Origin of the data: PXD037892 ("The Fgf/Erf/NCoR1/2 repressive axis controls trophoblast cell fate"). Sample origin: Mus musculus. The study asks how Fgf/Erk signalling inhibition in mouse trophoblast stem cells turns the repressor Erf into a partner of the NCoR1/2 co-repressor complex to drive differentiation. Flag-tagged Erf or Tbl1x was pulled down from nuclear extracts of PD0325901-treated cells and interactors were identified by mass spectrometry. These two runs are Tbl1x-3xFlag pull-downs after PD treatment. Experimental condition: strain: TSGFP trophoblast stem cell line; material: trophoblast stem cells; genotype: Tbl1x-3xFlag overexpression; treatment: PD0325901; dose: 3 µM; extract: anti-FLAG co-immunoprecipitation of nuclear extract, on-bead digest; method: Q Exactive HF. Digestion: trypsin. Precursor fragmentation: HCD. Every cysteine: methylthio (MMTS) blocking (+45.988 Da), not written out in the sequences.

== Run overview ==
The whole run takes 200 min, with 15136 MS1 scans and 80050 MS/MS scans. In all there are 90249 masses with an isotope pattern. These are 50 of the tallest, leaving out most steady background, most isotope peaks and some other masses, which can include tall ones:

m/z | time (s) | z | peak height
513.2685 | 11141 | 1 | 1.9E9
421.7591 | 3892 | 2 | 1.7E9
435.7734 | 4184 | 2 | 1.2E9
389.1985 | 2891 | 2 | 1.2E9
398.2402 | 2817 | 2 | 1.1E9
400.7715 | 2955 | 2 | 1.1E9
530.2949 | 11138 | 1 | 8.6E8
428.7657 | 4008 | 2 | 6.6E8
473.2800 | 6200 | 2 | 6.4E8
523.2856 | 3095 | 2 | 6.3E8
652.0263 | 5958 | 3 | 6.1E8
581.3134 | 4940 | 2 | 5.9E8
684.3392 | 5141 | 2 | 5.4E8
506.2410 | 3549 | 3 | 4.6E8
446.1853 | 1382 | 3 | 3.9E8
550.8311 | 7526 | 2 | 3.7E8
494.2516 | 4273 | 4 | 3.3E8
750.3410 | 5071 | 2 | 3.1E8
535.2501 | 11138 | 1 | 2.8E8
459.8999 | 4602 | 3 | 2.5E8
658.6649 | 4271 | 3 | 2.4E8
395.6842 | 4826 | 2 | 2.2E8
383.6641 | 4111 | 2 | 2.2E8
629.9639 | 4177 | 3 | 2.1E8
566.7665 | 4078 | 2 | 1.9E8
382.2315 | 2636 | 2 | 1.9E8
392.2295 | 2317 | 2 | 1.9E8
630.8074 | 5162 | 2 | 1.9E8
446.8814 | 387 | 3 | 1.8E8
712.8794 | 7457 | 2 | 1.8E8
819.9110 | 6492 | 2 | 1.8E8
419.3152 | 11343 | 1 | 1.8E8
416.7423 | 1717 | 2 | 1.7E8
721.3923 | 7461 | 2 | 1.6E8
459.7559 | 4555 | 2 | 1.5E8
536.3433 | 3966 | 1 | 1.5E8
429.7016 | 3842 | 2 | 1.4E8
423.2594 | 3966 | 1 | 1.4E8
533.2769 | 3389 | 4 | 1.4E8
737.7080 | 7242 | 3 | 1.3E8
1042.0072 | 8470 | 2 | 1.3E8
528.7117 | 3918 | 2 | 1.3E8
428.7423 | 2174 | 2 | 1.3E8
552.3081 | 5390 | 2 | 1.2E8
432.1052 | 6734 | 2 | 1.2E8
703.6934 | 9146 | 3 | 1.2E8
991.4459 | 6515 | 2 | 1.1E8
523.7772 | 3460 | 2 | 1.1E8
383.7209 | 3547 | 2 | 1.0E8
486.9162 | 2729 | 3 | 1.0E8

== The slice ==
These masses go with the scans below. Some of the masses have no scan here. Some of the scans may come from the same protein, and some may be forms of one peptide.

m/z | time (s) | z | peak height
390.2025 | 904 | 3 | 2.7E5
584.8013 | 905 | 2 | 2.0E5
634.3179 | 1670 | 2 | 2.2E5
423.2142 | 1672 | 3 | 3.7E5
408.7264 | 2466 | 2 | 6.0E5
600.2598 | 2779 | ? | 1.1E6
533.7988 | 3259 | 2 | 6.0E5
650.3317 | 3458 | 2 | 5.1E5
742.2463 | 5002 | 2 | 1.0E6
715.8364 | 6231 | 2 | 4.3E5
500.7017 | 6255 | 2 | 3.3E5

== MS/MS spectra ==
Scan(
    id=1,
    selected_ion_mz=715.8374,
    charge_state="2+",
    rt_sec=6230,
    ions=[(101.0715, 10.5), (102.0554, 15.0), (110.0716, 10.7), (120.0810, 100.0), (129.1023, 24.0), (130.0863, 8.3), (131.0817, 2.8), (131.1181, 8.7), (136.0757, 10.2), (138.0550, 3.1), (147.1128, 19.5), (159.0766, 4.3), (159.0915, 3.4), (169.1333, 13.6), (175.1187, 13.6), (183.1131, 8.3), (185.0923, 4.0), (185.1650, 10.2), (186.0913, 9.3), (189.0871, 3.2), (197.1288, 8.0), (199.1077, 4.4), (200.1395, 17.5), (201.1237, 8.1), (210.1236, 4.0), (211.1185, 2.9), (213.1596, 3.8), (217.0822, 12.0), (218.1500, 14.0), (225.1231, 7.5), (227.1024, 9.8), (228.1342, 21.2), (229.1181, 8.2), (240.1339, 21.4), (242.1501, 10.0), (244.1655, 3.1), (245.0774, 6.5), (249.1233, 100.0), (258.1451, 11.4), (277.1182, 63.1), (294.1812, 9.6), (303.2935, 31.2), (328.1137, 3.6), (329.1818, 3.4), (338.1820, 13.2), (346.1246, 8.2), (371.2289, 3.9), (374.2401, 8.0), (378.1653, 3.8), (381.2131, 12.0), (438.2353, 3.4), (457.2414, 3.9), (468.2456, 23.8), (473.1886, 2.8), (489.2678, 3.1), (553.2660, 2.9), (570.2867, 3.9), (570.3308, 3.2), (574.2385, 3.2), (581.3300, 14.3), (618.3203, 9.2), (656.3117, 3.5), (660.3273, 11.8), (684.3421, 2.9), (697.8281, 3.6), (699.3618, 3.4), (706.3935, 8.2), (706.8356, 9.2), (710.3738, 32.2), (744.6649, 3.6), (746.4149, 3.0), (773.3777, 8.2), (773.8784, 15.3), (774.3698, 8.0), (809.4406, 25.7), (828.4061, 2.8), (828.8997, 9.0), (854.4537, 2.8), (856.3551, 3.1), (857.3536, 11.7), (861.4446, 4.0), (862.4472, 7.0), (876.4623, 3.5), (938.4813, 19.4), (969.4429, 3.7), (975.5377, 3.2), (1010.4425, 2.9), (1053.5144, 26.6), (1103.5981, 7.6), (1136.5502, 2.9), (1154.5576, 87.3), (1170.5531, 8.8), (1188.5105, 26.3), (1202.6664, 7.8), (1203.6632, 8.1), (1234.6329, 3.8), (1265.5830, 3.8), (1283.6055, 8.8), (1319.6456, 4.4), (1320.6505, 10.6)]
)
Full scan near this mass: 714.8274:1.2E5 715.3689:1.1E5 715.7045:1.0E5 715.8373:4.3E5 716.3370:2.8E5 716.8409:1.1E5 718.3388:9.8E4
Top hit: FETDEVELSYAK 0.99
From: Heterogeneous nuclear ribonucleoprotein U (Hnrnpu, Q8VEK3)
Fragment assignments: E immonium = 102.0554; F immonium = 120.0810; y1-18 = 129.1023; y1-17 = 130.0863; Y immonium = 136.0757; y1 = 147.1128; int. TD-28 = 189.0871; y2-18 = 200.1395; y2-17 = 201.1237; int. TD = 217.0822; y2 = 218.1500; int. EV = 229.1181; int. DE = 245.0774; a2 = 249.1233; b2 = 277.1182; int. ETD-18 = 328.1137; int. ETD = 346.1246; b3 = 378.1653; y3 = 381.2131; y4 = 468.2456; int. DEVE = 473.1886; y5 = 581.3300; precursor-18^2 = 706.8356; y6 = 710.3738; y7 = 809.4406; y8 = 938.4813; y9 = 1053.5144; y10-18 = 1136.5502; y10 = 1154.5576; y11-18 = 1265.5830; y11 = 1283.6055

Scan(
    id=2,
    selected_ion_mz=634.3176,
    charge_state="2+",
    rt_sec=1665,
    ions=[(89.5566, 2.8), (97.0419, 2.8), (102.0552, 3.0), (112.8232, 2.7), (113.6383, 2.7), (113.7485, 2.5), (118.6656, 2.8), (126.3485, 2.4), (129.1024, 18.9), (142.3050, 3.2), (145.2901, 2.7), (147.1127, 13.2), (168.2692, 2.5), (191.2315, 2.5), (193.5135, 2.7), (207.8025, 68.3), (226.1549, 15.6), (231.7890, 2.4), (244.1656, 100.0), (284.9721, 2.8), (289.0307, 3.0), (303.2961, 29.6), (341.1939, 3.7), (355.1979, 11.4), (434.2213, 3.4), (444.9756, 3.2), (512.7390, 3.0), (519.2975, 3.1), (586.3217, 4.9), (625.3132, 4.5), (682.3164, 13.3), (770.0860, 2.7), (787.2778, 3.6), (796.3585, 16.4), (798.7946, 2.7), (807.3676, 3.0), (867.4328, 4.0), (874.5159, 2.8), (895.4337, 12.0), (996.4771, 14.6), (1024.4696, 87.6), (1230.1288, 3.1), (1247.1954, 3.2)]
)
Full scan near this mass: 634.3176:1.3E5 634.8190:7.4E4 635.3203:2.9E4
Top hit: SPRPEDNVEPK 0.99
From: Protein Shroom2 (Shroom2, A2ALU4)
Fragment assignments: E immonium = 102.0552; y1-18 = 129.1024; y1 = 147.1127; y2-18 = 226.1549; y2 = 244.1656; b3 = 341.1939; y3-18 = 355.1979; b9^2 = 512.7390; y5 = 586.3217; precursor-18^2 = 625.3132; b6 = 682.3164; b7 = 796.3585; a8 = 867.4328; b8 = 895.4337; a9 = 996.4771; b9 = 1024.4696

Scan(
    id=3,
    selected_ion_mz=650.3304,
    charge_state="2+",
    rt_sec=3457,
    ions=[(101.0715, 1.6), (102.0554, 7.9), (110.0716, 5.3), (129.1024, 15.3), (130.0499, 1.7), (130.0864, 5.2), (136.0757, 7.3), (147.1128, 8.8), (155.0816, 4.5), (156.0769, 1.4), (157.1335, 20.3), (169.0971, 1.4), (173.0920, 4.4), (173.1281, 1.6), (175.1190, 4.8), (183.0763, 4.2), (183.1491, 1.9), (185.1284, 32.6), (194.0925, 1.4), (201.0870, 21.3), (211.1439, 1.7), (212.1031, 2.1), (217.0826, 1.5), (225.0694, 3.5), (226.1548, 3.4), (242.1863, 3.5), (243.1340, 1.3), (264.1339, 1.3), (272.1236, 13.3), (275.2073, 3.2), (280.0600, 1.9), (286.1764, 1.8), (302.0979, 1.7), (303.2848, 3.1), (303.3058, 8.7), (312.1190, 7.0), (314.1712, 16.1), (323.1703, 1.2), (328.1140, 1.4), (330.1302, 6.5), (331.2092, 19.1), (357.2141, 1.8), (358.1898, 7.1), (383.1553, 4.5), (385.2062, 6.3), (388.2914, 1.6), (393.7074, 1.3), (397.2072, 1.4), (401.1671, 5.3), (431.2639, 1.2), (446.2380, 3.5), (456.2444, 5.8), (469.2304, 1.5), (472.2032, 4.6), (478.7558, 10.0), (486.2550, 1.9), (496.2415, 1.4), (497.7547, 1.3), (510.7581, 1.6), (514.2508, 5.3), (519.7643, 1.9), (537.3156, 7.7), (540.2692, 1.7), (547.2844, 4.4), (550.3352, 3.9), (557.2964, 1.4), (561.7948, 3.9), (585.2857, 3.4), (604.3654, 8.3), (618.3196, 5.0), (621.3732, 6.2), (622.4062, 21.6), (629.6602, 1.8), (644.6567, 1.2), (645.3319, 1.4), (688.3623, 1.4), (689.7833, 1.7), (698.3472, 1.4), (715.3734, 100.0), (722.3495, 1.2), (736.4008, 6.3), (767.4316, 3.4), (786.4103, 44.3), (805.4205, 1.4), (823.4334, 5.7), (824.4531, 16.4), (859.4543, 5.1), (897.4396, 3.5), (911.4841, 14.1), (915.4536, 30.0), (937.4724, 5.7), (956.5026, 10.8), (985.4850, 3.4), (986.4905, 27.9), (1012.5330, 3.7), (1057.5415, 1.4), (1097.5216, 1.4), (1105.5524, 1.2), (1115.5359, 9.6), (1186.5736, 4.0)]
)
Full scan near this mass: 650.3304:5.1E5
Top hit: LAEAEAPATDGVR 0.99
From: Protein Shroom2 (Shroom2, A2ALU4)
Fragment assignments: E immonium = 102.0554; int. AT-18 = 155.0816; a2 = 157.1335; int. AP = 169.0971; int. AT = 173.0920; y1 = 175.1190; int. AE-18 = 183.0763; b2 = 185.1284; int. AE = 201.0870; int. TD = 217.0826; int. AEA = 272.1236; a3 = 286.1764; int. EAE-18 = 312.1190; b3 = 314.1712; int. EAE = 330.1302; y3 = 331.2092; a4 = 357.2141; y7^2 = 358.1898; b4 = 385.2062; y8^2 = 393.7074; int. AEAE = 401.1671; y4 = 446.2380; a5 = 486.2550; b5-18 = 496.2415; b5 = 514.2508; y5 = 547.2844; a6 = 557.2964; b6 = 585.2857; y6 = 618.3196; y7-17 = 698.3472; y7 = 715.3734; y8 = 786.4103; y9-18 = 897.4396; y9 = 915.4536; y10 = 986.4905; y11-18 = 1097.5216; y11 = 1115.5359; y12 = 1186.5736

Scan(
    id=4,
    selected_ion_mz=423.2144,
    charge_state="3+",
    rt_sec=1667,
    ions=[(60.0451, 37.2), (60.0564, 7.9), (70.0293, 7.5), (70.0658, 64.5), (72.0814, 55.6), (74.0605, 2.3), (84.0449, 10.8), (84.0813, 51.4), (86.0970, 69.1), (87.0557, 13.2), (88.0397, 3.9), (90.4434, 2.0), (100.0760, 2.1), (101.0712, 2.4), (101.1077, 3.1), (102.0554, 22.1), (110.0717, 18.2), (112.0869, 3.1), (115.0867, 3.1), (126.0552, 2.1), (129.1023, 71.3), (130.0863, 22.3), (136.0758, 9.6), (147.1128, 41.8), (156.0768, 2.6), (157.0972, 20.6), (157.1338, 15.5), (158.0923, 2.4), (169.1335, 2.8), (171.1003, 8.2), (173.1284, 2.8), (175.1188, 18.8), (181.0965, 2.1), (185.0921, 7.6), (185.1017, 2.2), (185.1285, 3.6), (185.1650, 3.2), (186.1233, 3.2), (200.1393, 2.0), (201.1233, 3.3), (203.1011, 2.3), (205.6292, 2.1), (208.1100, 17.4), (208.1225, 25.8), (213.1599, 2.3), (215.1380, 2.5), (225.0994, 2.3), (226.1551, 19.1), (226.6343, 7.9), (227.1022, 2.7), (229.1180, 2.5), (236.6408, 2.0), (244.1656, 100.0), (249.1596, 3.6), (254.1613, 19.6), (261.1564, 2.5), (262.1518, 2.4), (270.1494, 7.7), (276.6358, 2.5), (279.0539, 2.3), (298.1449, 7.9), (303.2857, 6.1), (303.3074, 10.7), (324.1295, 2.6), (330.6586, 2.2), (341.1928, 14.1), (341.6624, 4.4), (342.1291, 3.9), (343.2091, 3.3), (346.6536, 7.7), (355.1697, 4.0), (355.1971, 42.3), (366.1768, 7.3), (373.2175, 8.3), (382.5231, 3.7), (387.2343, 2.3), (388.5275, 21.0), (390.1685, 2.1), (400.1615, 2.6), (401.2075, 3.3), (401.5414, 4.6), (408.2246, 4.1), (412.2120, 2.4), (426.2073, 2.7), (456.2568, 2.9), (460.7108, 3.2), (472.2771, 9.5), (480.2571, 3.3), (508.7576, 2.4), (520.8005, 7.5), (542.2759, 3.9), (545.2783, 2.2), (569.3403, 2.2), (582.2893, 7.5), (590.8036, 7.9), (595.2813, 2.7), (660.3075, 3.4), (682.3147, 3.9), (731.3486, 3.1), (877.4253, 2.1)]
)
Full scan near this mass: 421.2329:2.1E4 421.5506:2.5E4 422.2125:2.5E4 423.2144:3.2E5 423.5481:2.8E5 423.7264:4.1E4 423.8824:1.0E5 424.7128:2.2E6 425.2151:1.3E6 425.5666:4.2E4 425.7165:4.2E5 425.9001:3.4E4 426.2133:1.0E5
The same neutral mass as scan 2, at another charge and at about the same time. The peaks in common include that scan's b3, b6, y1 and y2.
Top hit: SPRPEDNVEPK 0.99
From: Protein Shroom2 (Shroom2, A2ALU4)
Fragment assignments: a1 = 60.0451; P immonium = 70.0658; V immonium = 72.0814; y1^2 = 74.0605; E-18 immonium = 84.0449; K-17 immonium = 84.0813; N immonium = 87.0557; D immonium = 88.0397; K immonium = 101.1077; E immonium = 102.0554; R-17 immonium = 112.0869; y1-18 = 129.1023; y1-17 = 130.0863; y1 = 147.1128; a2 = 157.0972; b3^2 = 171.1003; b2 = 185.0921; int. VE-28 = 201.1233; y2-18 = 226.1551; int. PE = 227.1022; int. VE = 229.1180; y4^2 = 236.6408; y2 = 244.1656; int. PR = 254.1613; b3 = 341.1928; b6^2 = 341.6624; int. PED = 342.1291; y3-18 = 355.1971; b7-17^2 = 390.1685; y4 = 472.2771; int. PRPE = 480.2571; y9^2 = 542.2759; y10-17^2 = 582.2893; y10^2 = 590.8036; int. PRPED = 595.2813; b6 = 682.3147
Probably mixed in: LADHFGGK, charge 2, m/z 422.72; its peaks: b2 = 185.1285; y3 = 261.1564; y4 = 408.2246; y6 = 660.3075; y7 = 731.3486

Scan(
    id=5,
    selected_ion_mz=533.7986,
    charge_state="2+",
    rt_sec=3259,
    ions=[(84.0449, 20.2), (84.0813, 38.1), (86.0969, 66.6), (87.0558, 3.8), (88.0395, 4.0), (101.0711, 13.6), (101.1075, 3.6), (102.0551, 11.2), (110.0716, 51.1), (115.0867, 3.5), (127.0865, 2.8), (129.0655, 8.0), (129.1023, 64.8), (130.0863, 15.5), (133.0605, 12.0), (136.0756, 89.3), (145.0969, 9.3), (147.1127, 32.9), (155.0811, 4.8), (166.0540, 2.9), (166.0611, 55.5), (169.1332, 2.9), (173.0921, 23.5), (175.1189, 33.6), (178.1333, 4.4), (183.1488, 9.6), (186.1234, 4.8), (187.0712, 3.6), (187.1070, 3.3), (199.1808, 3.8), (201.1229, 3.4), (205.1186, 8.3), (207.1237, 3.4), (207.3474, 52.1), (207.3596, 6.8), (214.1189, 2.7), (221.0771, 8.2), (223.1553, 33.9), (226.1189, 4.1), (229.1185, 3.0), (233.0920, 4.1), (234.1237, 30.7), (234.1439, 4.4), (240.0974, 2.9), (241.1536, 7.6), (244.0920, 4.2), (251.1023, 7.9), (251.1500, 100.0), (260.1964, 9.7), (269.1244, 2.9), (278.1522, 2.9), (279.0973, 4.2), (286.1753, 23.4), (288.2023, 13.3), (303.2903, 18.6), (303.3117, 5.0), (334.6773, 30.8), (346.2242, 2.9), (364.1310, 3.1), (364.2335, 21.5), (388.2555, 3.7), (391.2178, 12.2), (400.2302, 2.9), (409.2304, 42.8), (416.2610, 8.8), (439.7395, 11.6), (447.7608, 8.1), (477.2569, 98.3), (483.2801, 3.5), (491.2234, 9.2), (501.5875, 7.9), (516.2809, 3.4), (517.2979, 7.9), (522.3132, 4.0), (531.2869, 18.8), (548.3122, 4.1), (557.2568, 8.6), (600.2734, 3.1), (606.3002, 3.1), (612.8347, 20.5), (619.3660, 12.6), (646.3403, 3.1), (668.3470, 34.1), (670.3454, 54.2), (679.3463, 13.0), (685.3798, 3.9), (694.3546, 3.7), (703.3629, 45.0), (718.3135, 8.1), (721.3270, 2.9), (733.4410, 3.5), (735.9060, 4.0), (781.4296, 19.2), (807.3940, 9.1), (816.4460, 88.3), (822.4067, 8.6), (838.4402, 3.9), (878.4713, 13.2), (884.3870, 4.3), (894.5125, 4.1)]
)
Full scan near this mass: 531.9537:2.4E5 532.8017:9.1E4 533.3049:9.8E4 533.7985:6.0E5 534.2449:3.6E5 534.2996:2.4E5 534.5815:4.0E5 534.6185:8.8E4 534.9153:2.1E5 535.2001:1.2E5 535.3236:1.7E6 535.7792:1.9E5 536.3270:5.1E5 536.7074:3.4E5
Top hit: IHLGEEQLK 0.99
From: Protein Shroom2 (Shroom2, A2ALU4)
Fragment assignments: E-18 immonium = 84.0449; K-17 immonium = 84.0813; L/I immonium = 86.0969; Q immonium = 101.0711; K immonium = 101.1075; E immonium = 102.0551; H immonium = 110.0716; y1-18 = 129.1023; y1-17 = 130.0863; y1 = 147.1127; a2 = 223.1553; b2 = 251.1500; y2 = 260.1964; b3-18 = 346.2242; b3 = 364.2335; y3 = 388.2555; y8^2 = 477.2569; y4 = 517.2979; y5 = 646.3403; b6 = 679.3463; y6 = 703.3629; b7 = 807.3940; y7 = 816.4460

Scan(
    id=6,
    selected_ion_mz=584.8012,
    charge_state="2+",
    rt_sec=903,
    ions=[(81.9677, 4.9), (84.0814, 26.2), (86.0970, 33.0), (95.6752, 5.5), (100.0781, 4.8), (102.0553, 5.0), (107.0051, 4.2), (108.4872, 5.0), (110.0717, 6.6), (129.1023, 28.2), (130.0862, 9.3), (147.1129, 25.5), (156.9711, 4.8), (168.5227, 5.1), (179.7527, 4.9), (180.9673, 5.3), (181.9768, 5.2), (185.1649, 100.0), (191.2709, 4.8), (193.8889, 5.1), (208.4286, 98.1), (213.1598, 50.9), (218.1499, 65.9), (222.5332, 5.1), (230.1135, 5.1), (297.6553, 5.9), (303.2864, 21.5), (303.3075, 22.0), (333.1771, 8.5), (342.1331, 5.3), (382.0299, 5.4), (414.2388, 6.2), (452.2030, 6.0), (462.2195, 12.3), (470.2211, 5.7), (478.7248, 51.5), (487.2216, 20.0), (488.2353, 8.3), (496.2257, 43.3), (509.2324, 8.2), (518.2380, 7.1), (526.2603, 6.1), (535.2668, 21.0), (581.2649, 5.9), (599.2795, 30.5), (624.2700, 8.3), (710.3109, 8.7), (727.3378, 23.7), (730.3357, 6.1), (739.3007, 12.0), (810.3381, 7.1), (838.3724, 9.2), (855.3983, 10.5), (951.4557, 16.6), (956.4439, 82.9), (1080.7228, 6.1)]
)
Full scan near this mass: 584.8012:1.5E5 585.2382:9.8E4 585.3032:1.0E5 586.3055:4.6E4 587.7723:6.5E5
Top hit: VLTQQHEDAK 0.99
From: Protein Shroom2 (Shroom2, A2ALU4)
Fragment assignments: K-17 immonium = 84.0814; L/I immonium = 86.0970; E immonium = 102.0553; H immonium = 110.0717; y1-18 = 129.1023; y1-17 = 130.0862; y1 = 147.1129; a2 = 185.1649; b2 = 213.1598; y2 = 218.1499; int. TQ = 230.1135; y3 = 333.1771; y4 = 462.2195; y8^2 = 478.7248; y9-18^2 = 526.2603; y9^2 = 535.2668; y5-18 = 581.2649; y5 = 599.2795; y6-17 = 710.3109; y6 = 727.3378; y7-17 = 838.3724; y7 = 855.3983; b8 = 951.4557; y8 = 956.4439

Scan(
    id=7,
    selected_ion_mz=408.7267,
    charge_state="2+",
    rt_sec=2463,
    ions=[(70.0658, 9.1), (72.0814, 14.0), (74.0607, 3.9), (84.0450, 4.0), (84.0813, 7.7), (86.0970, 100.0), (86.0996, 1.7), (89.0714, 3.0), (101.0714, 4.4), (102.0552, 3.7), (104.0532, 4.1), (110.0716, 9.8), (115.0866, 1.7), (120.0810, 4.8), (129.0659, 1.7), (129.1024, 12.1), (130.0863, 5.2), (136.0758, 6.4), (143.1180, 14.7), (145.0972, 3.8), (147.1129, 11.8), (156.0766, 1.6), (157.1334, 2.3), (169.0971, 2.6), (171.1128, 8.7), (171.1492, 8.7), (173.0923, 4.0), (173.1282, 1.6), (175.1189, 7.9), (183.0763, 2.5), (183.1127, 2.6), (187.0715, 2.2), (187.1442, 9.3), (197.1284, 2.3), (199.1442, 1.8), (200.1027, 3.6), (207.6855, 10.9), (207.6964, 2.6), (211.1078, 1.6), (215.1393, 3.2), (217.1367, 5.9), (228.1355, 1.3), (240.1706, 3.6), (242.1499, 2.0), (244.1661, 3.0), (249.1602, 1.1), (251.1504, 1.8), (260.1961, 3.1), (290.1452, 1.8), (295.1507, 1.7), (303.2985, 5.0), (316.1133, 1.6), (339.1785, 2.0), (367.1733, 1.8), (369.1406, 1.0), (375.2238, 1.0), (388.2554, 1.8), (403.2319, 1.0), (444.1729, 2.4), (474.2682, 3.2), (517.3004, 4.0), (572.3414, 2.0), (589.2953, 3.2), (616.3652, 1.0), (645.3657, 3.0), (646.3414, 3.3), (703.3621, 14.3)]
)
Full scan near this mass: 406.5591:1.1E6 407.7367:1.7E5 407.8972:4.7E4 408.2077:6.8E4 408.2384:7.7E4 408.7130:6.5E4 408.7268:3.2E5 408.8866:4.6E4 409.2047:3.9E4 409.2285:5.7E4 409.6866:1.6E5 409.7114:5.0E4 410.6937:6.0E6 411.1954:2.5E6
Against scan 5, this peptide measures about 250.14 Da lighter. The peaks in common include scan 5's y1, y2, y3, y4, y5 and y6.
Top hit: LGEEQLK 0.99
From: Protein Shroom2 (Shroom2, A2ALU4) (or a close relative)
Fragment assignments: E-18 immonium = 84.0450; K-17 immonium = 84.0813; L/I immonium = 86.0970; Q immonium = 101.0714; E immonium = 102.0552; y1-18 = 129.1024; y1-17 = 130.0863; a2 = 143.1180; y1 = 147.1129; b2 = 171.1128; int. GE = 187.0715; int. QL = 242.1499; y2 = 260.1961; int. GEE = 316.1133; y3 = 388.2554; int. GEEQ = 444.1729; y4 = 517.3004; y5 = 646.3414; y6 = 703.3621

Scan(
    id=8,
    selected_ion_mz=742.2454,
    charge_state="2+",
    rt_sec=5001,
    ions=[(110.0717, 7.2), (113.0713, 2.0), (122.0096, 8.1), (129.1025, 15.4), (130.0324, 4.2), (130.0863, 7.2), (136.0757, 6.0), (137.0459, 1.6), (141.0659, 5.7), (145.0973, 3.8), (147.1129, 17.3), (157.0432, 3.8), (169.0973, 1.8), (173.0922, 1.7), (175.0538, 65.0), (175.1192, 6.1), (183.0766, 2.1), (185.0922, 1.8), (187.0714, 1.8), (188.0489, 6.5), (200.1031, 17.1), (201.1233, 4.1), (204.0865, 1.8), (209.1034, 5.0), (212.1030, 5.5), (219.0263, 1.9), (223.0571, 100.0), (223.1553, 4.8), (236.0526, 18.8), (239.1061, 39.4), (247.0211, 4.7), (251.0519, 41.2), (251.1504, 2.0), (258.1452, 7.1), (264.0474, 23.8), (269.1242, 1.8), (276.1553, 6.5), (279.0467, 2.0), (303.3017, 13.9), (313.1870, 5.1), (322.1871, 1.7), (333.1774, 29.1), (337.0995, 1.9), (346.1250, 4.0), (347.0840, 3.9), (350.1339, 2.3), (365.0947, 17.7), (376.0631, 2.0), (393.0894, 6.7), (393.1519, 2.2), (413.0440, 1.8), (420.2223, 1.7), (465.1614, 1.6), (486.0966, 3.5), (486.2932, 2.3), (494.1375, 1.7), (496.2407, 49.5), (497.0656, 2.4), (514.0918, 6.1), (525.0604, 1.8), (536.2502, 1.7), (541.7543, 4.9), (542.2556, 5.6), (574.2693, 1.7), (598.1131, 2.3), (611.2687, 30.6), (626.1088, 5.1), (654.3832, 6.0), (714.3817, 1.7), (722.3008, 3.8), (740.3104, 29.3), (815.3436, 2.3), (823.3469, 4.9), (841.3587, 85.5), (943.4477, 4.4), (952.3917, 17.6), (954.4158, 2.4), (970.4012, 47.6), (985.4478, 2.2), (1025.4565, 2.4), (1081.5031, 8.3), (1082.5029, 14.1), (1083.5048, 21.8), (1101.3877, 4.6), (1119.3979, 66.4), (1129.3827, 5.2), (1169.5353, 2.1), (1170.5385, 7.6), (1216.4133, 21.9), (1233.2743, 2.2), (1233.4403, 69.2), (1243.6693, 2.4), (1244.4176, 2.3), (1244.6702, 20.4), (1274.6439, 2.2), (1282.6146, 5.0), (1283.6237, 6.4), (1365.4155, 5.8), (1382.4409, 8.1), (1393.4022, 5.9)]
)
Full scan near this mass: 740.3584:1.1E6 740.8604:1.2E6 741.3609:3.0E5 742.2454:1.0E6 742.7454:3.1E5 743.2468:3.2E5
Top hit: TCNCETEDYGEK 0.99
From: Heterogeneous nuclear ribonucleoprotein U (Hnrnpu, Q8VEK3)
Fragment assignments: y1-18 = 129.1025; y1-17 = 130.0863; Y immonium = 136.0757; y1 = 147.1129; int. GE = 187.0714; a2 = 223.0571; int. CN-28 = 236.0526; b2 = 251.0519; y2-18 = 258.1452; int. CN = 264.0474; y2 = 276.1553; int. CE = 279.0467; y3 = 333.1774; a3 = 337.0995; int. TED = 346.1250; b3-18 = 347.0840; int. YGE = 350.1339; b3 = 365.0947; int. NCE = 393.0894; int. CNC = 413.0440; int. EDYG = 465.1614; a4 = 486.0966; int. NCET = 494.1375; y4 = 496.2407; b4-17 = 497.0656; b4 = 514.0918; y5 = 611.2687; b5-17 = 626.1088; y6-18 = 722.3008; y6 = 740.3104; y7-18 = 823.3469; y7 = 841.3587; y8-18 = 952.3917; y8 = 970.4012; y9-18 = 1101.3877; y9 = 1119.3979; y10-17 = 1216.4133; y10 = 1233.4403; y11-17 = 1365.4155; y11 = 1382.4409

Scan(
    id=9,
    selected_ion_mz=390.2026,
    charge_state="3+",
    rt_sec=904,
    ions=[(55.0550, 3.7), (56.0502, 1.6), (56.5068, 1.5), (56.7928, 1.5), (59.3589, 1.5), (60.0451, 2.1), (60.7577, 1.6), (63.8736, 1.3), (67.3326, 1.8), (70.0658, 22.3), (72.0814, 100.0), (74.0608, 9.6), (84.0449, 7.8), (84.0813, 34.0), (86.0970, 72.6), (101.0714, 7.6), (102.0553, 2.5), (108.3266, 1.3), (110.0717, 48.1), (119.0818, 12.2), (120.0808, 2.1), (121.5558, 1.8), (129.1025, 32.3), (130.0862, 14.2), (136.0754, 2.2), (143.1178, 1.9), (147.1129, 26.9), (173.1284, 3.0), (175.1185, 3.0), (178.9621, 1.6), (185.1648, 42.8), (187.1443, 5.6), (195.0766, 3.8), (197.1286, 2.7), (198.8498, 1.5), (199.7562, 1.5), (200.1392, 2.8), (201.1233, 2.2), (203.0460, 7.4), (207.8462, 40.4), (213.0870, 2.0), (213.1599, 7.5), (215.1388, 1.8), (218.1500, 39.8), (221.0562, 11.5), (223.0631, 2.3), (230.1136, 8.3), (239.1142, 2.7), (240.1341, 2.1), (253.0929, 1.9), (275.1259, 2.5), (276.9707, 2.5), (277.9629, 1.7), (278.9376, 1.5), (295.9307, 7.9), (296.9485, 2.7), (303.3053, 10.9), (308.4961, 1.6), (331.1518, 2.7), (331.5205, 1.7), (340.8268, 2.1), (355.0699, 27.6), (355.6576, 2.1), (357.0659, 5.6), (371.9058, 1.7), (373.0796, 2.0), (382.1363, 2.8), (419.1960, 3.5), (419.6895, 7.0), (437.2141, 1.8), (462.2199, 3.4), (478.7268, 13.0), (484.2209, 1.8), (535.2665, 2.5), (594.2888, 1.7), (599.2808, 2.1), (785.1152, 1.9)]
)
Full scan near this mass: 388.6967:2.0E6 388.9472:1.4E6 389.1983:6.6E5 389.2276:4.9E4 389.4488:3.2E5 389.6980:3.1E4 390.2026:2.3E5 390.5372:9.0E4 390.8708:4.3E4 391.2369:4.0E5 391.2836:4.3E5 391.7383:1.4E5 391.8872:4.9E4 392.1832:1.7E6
Same neutral mass as scan 6, at another charge and at about the same time. Recurring here: that scan's b2, y1, y2, y4, y5, y8^2 and y9^2.
Top hit: VLTQQHEDAK 0.95
From: Protein Shroom2 (Shroom2, A2ALU4)
Fragment assignments: V immonium = 72.0814; y1^2 = 74.0608; E-18 immonium = 84.0449; K-17 immonium = 84.0813; L/I immonium = 86.0970; Q immonium = 101.0714; E immonium = 102.0553; H immonium = 110.0717; y1-18 = 129.1025; y1-17 = 130.0862; y1 = 147.1129; a2 = 185.1648; int. LT-28 = 187.1443; int. LT-18 = 197.1286; y2-18 = 200.1392; y2-17 = 201.1233; b2 = 213.1599; int. LT = 215.1388; y2 = 218.1500; int. TQ = 230.1136; y6-17^2 = 355.6576; int. HED = 382.1363; y7-18^2 = 419.1960; y7-17^2 = 419.6895; y4 = 462.2199; y8^2 = 478.7268; y9^2 = 535.2665; y5 = 599.2808

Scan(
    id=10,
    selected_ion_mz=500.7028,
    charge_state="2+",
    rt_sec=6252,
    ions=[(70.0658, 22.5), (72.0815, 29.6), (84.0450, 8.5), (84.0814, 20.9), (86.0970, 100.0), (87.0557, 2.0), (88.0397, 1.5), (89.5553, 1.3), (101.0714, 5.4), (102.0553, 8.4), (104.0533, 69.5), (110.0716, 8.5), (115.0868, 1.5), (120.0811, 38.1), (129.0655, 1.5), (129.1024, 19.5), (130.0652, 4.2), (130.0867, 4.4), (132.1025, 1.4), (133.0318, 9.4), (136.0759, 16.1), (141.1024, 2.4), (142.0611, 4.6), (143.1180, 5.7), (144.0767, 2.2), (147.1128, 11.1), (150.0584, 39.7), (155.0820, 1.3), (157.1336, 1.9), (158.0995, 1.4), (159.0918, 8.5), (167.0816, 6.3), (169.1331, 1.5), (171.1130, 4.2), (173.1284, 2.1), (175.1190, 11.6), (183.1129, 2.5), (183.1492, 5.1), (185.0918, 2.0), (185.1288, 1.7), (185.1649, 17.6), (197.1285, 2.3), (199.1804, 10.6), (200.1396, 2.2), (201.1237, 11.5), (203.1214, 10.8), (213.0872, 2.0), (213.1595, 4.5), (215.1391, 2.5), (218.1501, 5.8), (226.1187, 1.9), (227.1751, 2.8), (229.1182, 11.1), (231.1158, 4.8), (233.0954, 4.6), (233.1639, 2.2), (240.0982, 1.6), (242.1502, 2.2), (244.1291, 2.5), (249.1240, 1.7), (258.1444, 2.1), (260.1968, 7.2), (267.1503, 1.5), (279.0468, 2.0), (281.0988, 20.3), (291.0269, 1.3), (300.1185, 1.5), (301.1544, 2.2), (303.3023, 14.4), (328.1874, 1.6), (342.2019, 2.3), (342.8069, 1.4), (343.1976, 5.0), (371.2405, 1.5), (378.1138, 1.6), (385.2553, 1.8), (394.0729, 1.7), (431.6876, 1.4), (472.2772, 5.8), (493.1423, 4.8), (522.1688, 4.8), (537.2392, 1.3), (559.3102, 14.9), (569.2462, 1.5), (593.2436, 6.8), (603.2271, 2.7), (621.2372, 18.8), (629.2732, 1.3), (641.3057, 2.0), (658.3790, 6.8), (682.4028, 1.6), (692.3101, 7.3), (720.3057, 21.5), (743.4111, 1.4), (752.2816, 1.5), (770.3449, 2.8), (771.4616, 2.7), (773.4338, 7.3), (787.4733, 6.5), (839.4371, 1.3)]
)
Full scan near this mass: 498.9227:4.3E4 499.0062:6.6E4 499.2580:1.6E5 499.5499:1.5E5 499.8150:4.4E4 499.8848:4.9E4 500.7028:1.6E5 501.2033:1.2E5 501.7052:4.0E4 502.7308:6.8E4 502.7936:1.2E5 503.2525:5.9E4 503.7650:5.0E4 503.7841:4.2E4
Top hit: KDCEVVMM 0.98
From: Heterogeneous nuclear ribonucleoprotein U (Hnrnpu, Q8VEK3)
Fragment assignments: V immonium = 72.0815; E-18 immonium = 84.0450; K-17 immonium = 84.0814; D immonium = 88.0397; E immonium = 102.0553; M immonium = 104.0533; y1 = 150.0584; b2-18 = 226.1187; b2 = 244.1291; y2 = 281.0988; int. EVV = 328.1874; int. CEV = 378.1138; int. DCE = 394.0729; int. DCEV = 493.1423; b4 = 522.1688; a5 = 593.2436; b5-18 = 603.2271; b5 = 621.2372; a6 = 692.3101; b6 = 720.3057

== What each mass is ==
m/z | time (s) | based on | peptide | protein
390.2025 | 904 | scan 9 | VLTQQHEDAK | Shroom2
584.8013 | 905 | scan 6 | VLTQQHEDAK | Shroom2
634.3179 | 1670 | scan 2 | SPRPEDNVEPK | Shroom2
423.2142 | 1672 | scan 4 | SPRPEDNVEPK | Shroom2
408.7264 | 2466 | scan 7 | LGEEQLK | Shroom2 (or a close relative)
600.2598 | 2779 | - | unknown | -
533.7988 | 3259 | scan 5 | IHLGEEQLK | Shroom2
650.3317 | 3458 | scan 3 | LAEAEAPATDGVR | Shroom2
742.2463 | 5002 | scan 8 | TCNCETEDYGEK | Hnrnpu
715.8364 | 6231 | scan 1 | FETDEVELSYAK | Hnrnpu
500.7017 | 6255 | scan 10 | KDCEVVMM | Hnrnpu

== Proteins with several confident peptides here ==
- Scans 1, 8 and 10: 3 peptides of Heterogeneous nuclear ribonucleoprotein U (Hnrnpu, Q8VEK3). These scans cover residues 364-375, 388-399 and 471-478 of its 800 residues.
- Scans 2, 3, 4, 5, 6, 7 and 9: 5 peptides of Protein Shroom2 (Shroom2, A2ALU4). These scans cover residues 13-25, 285-295, 1402-1411 and 1461-1469 of its 1481 residues. 1 of the peptides could also come from a close relative.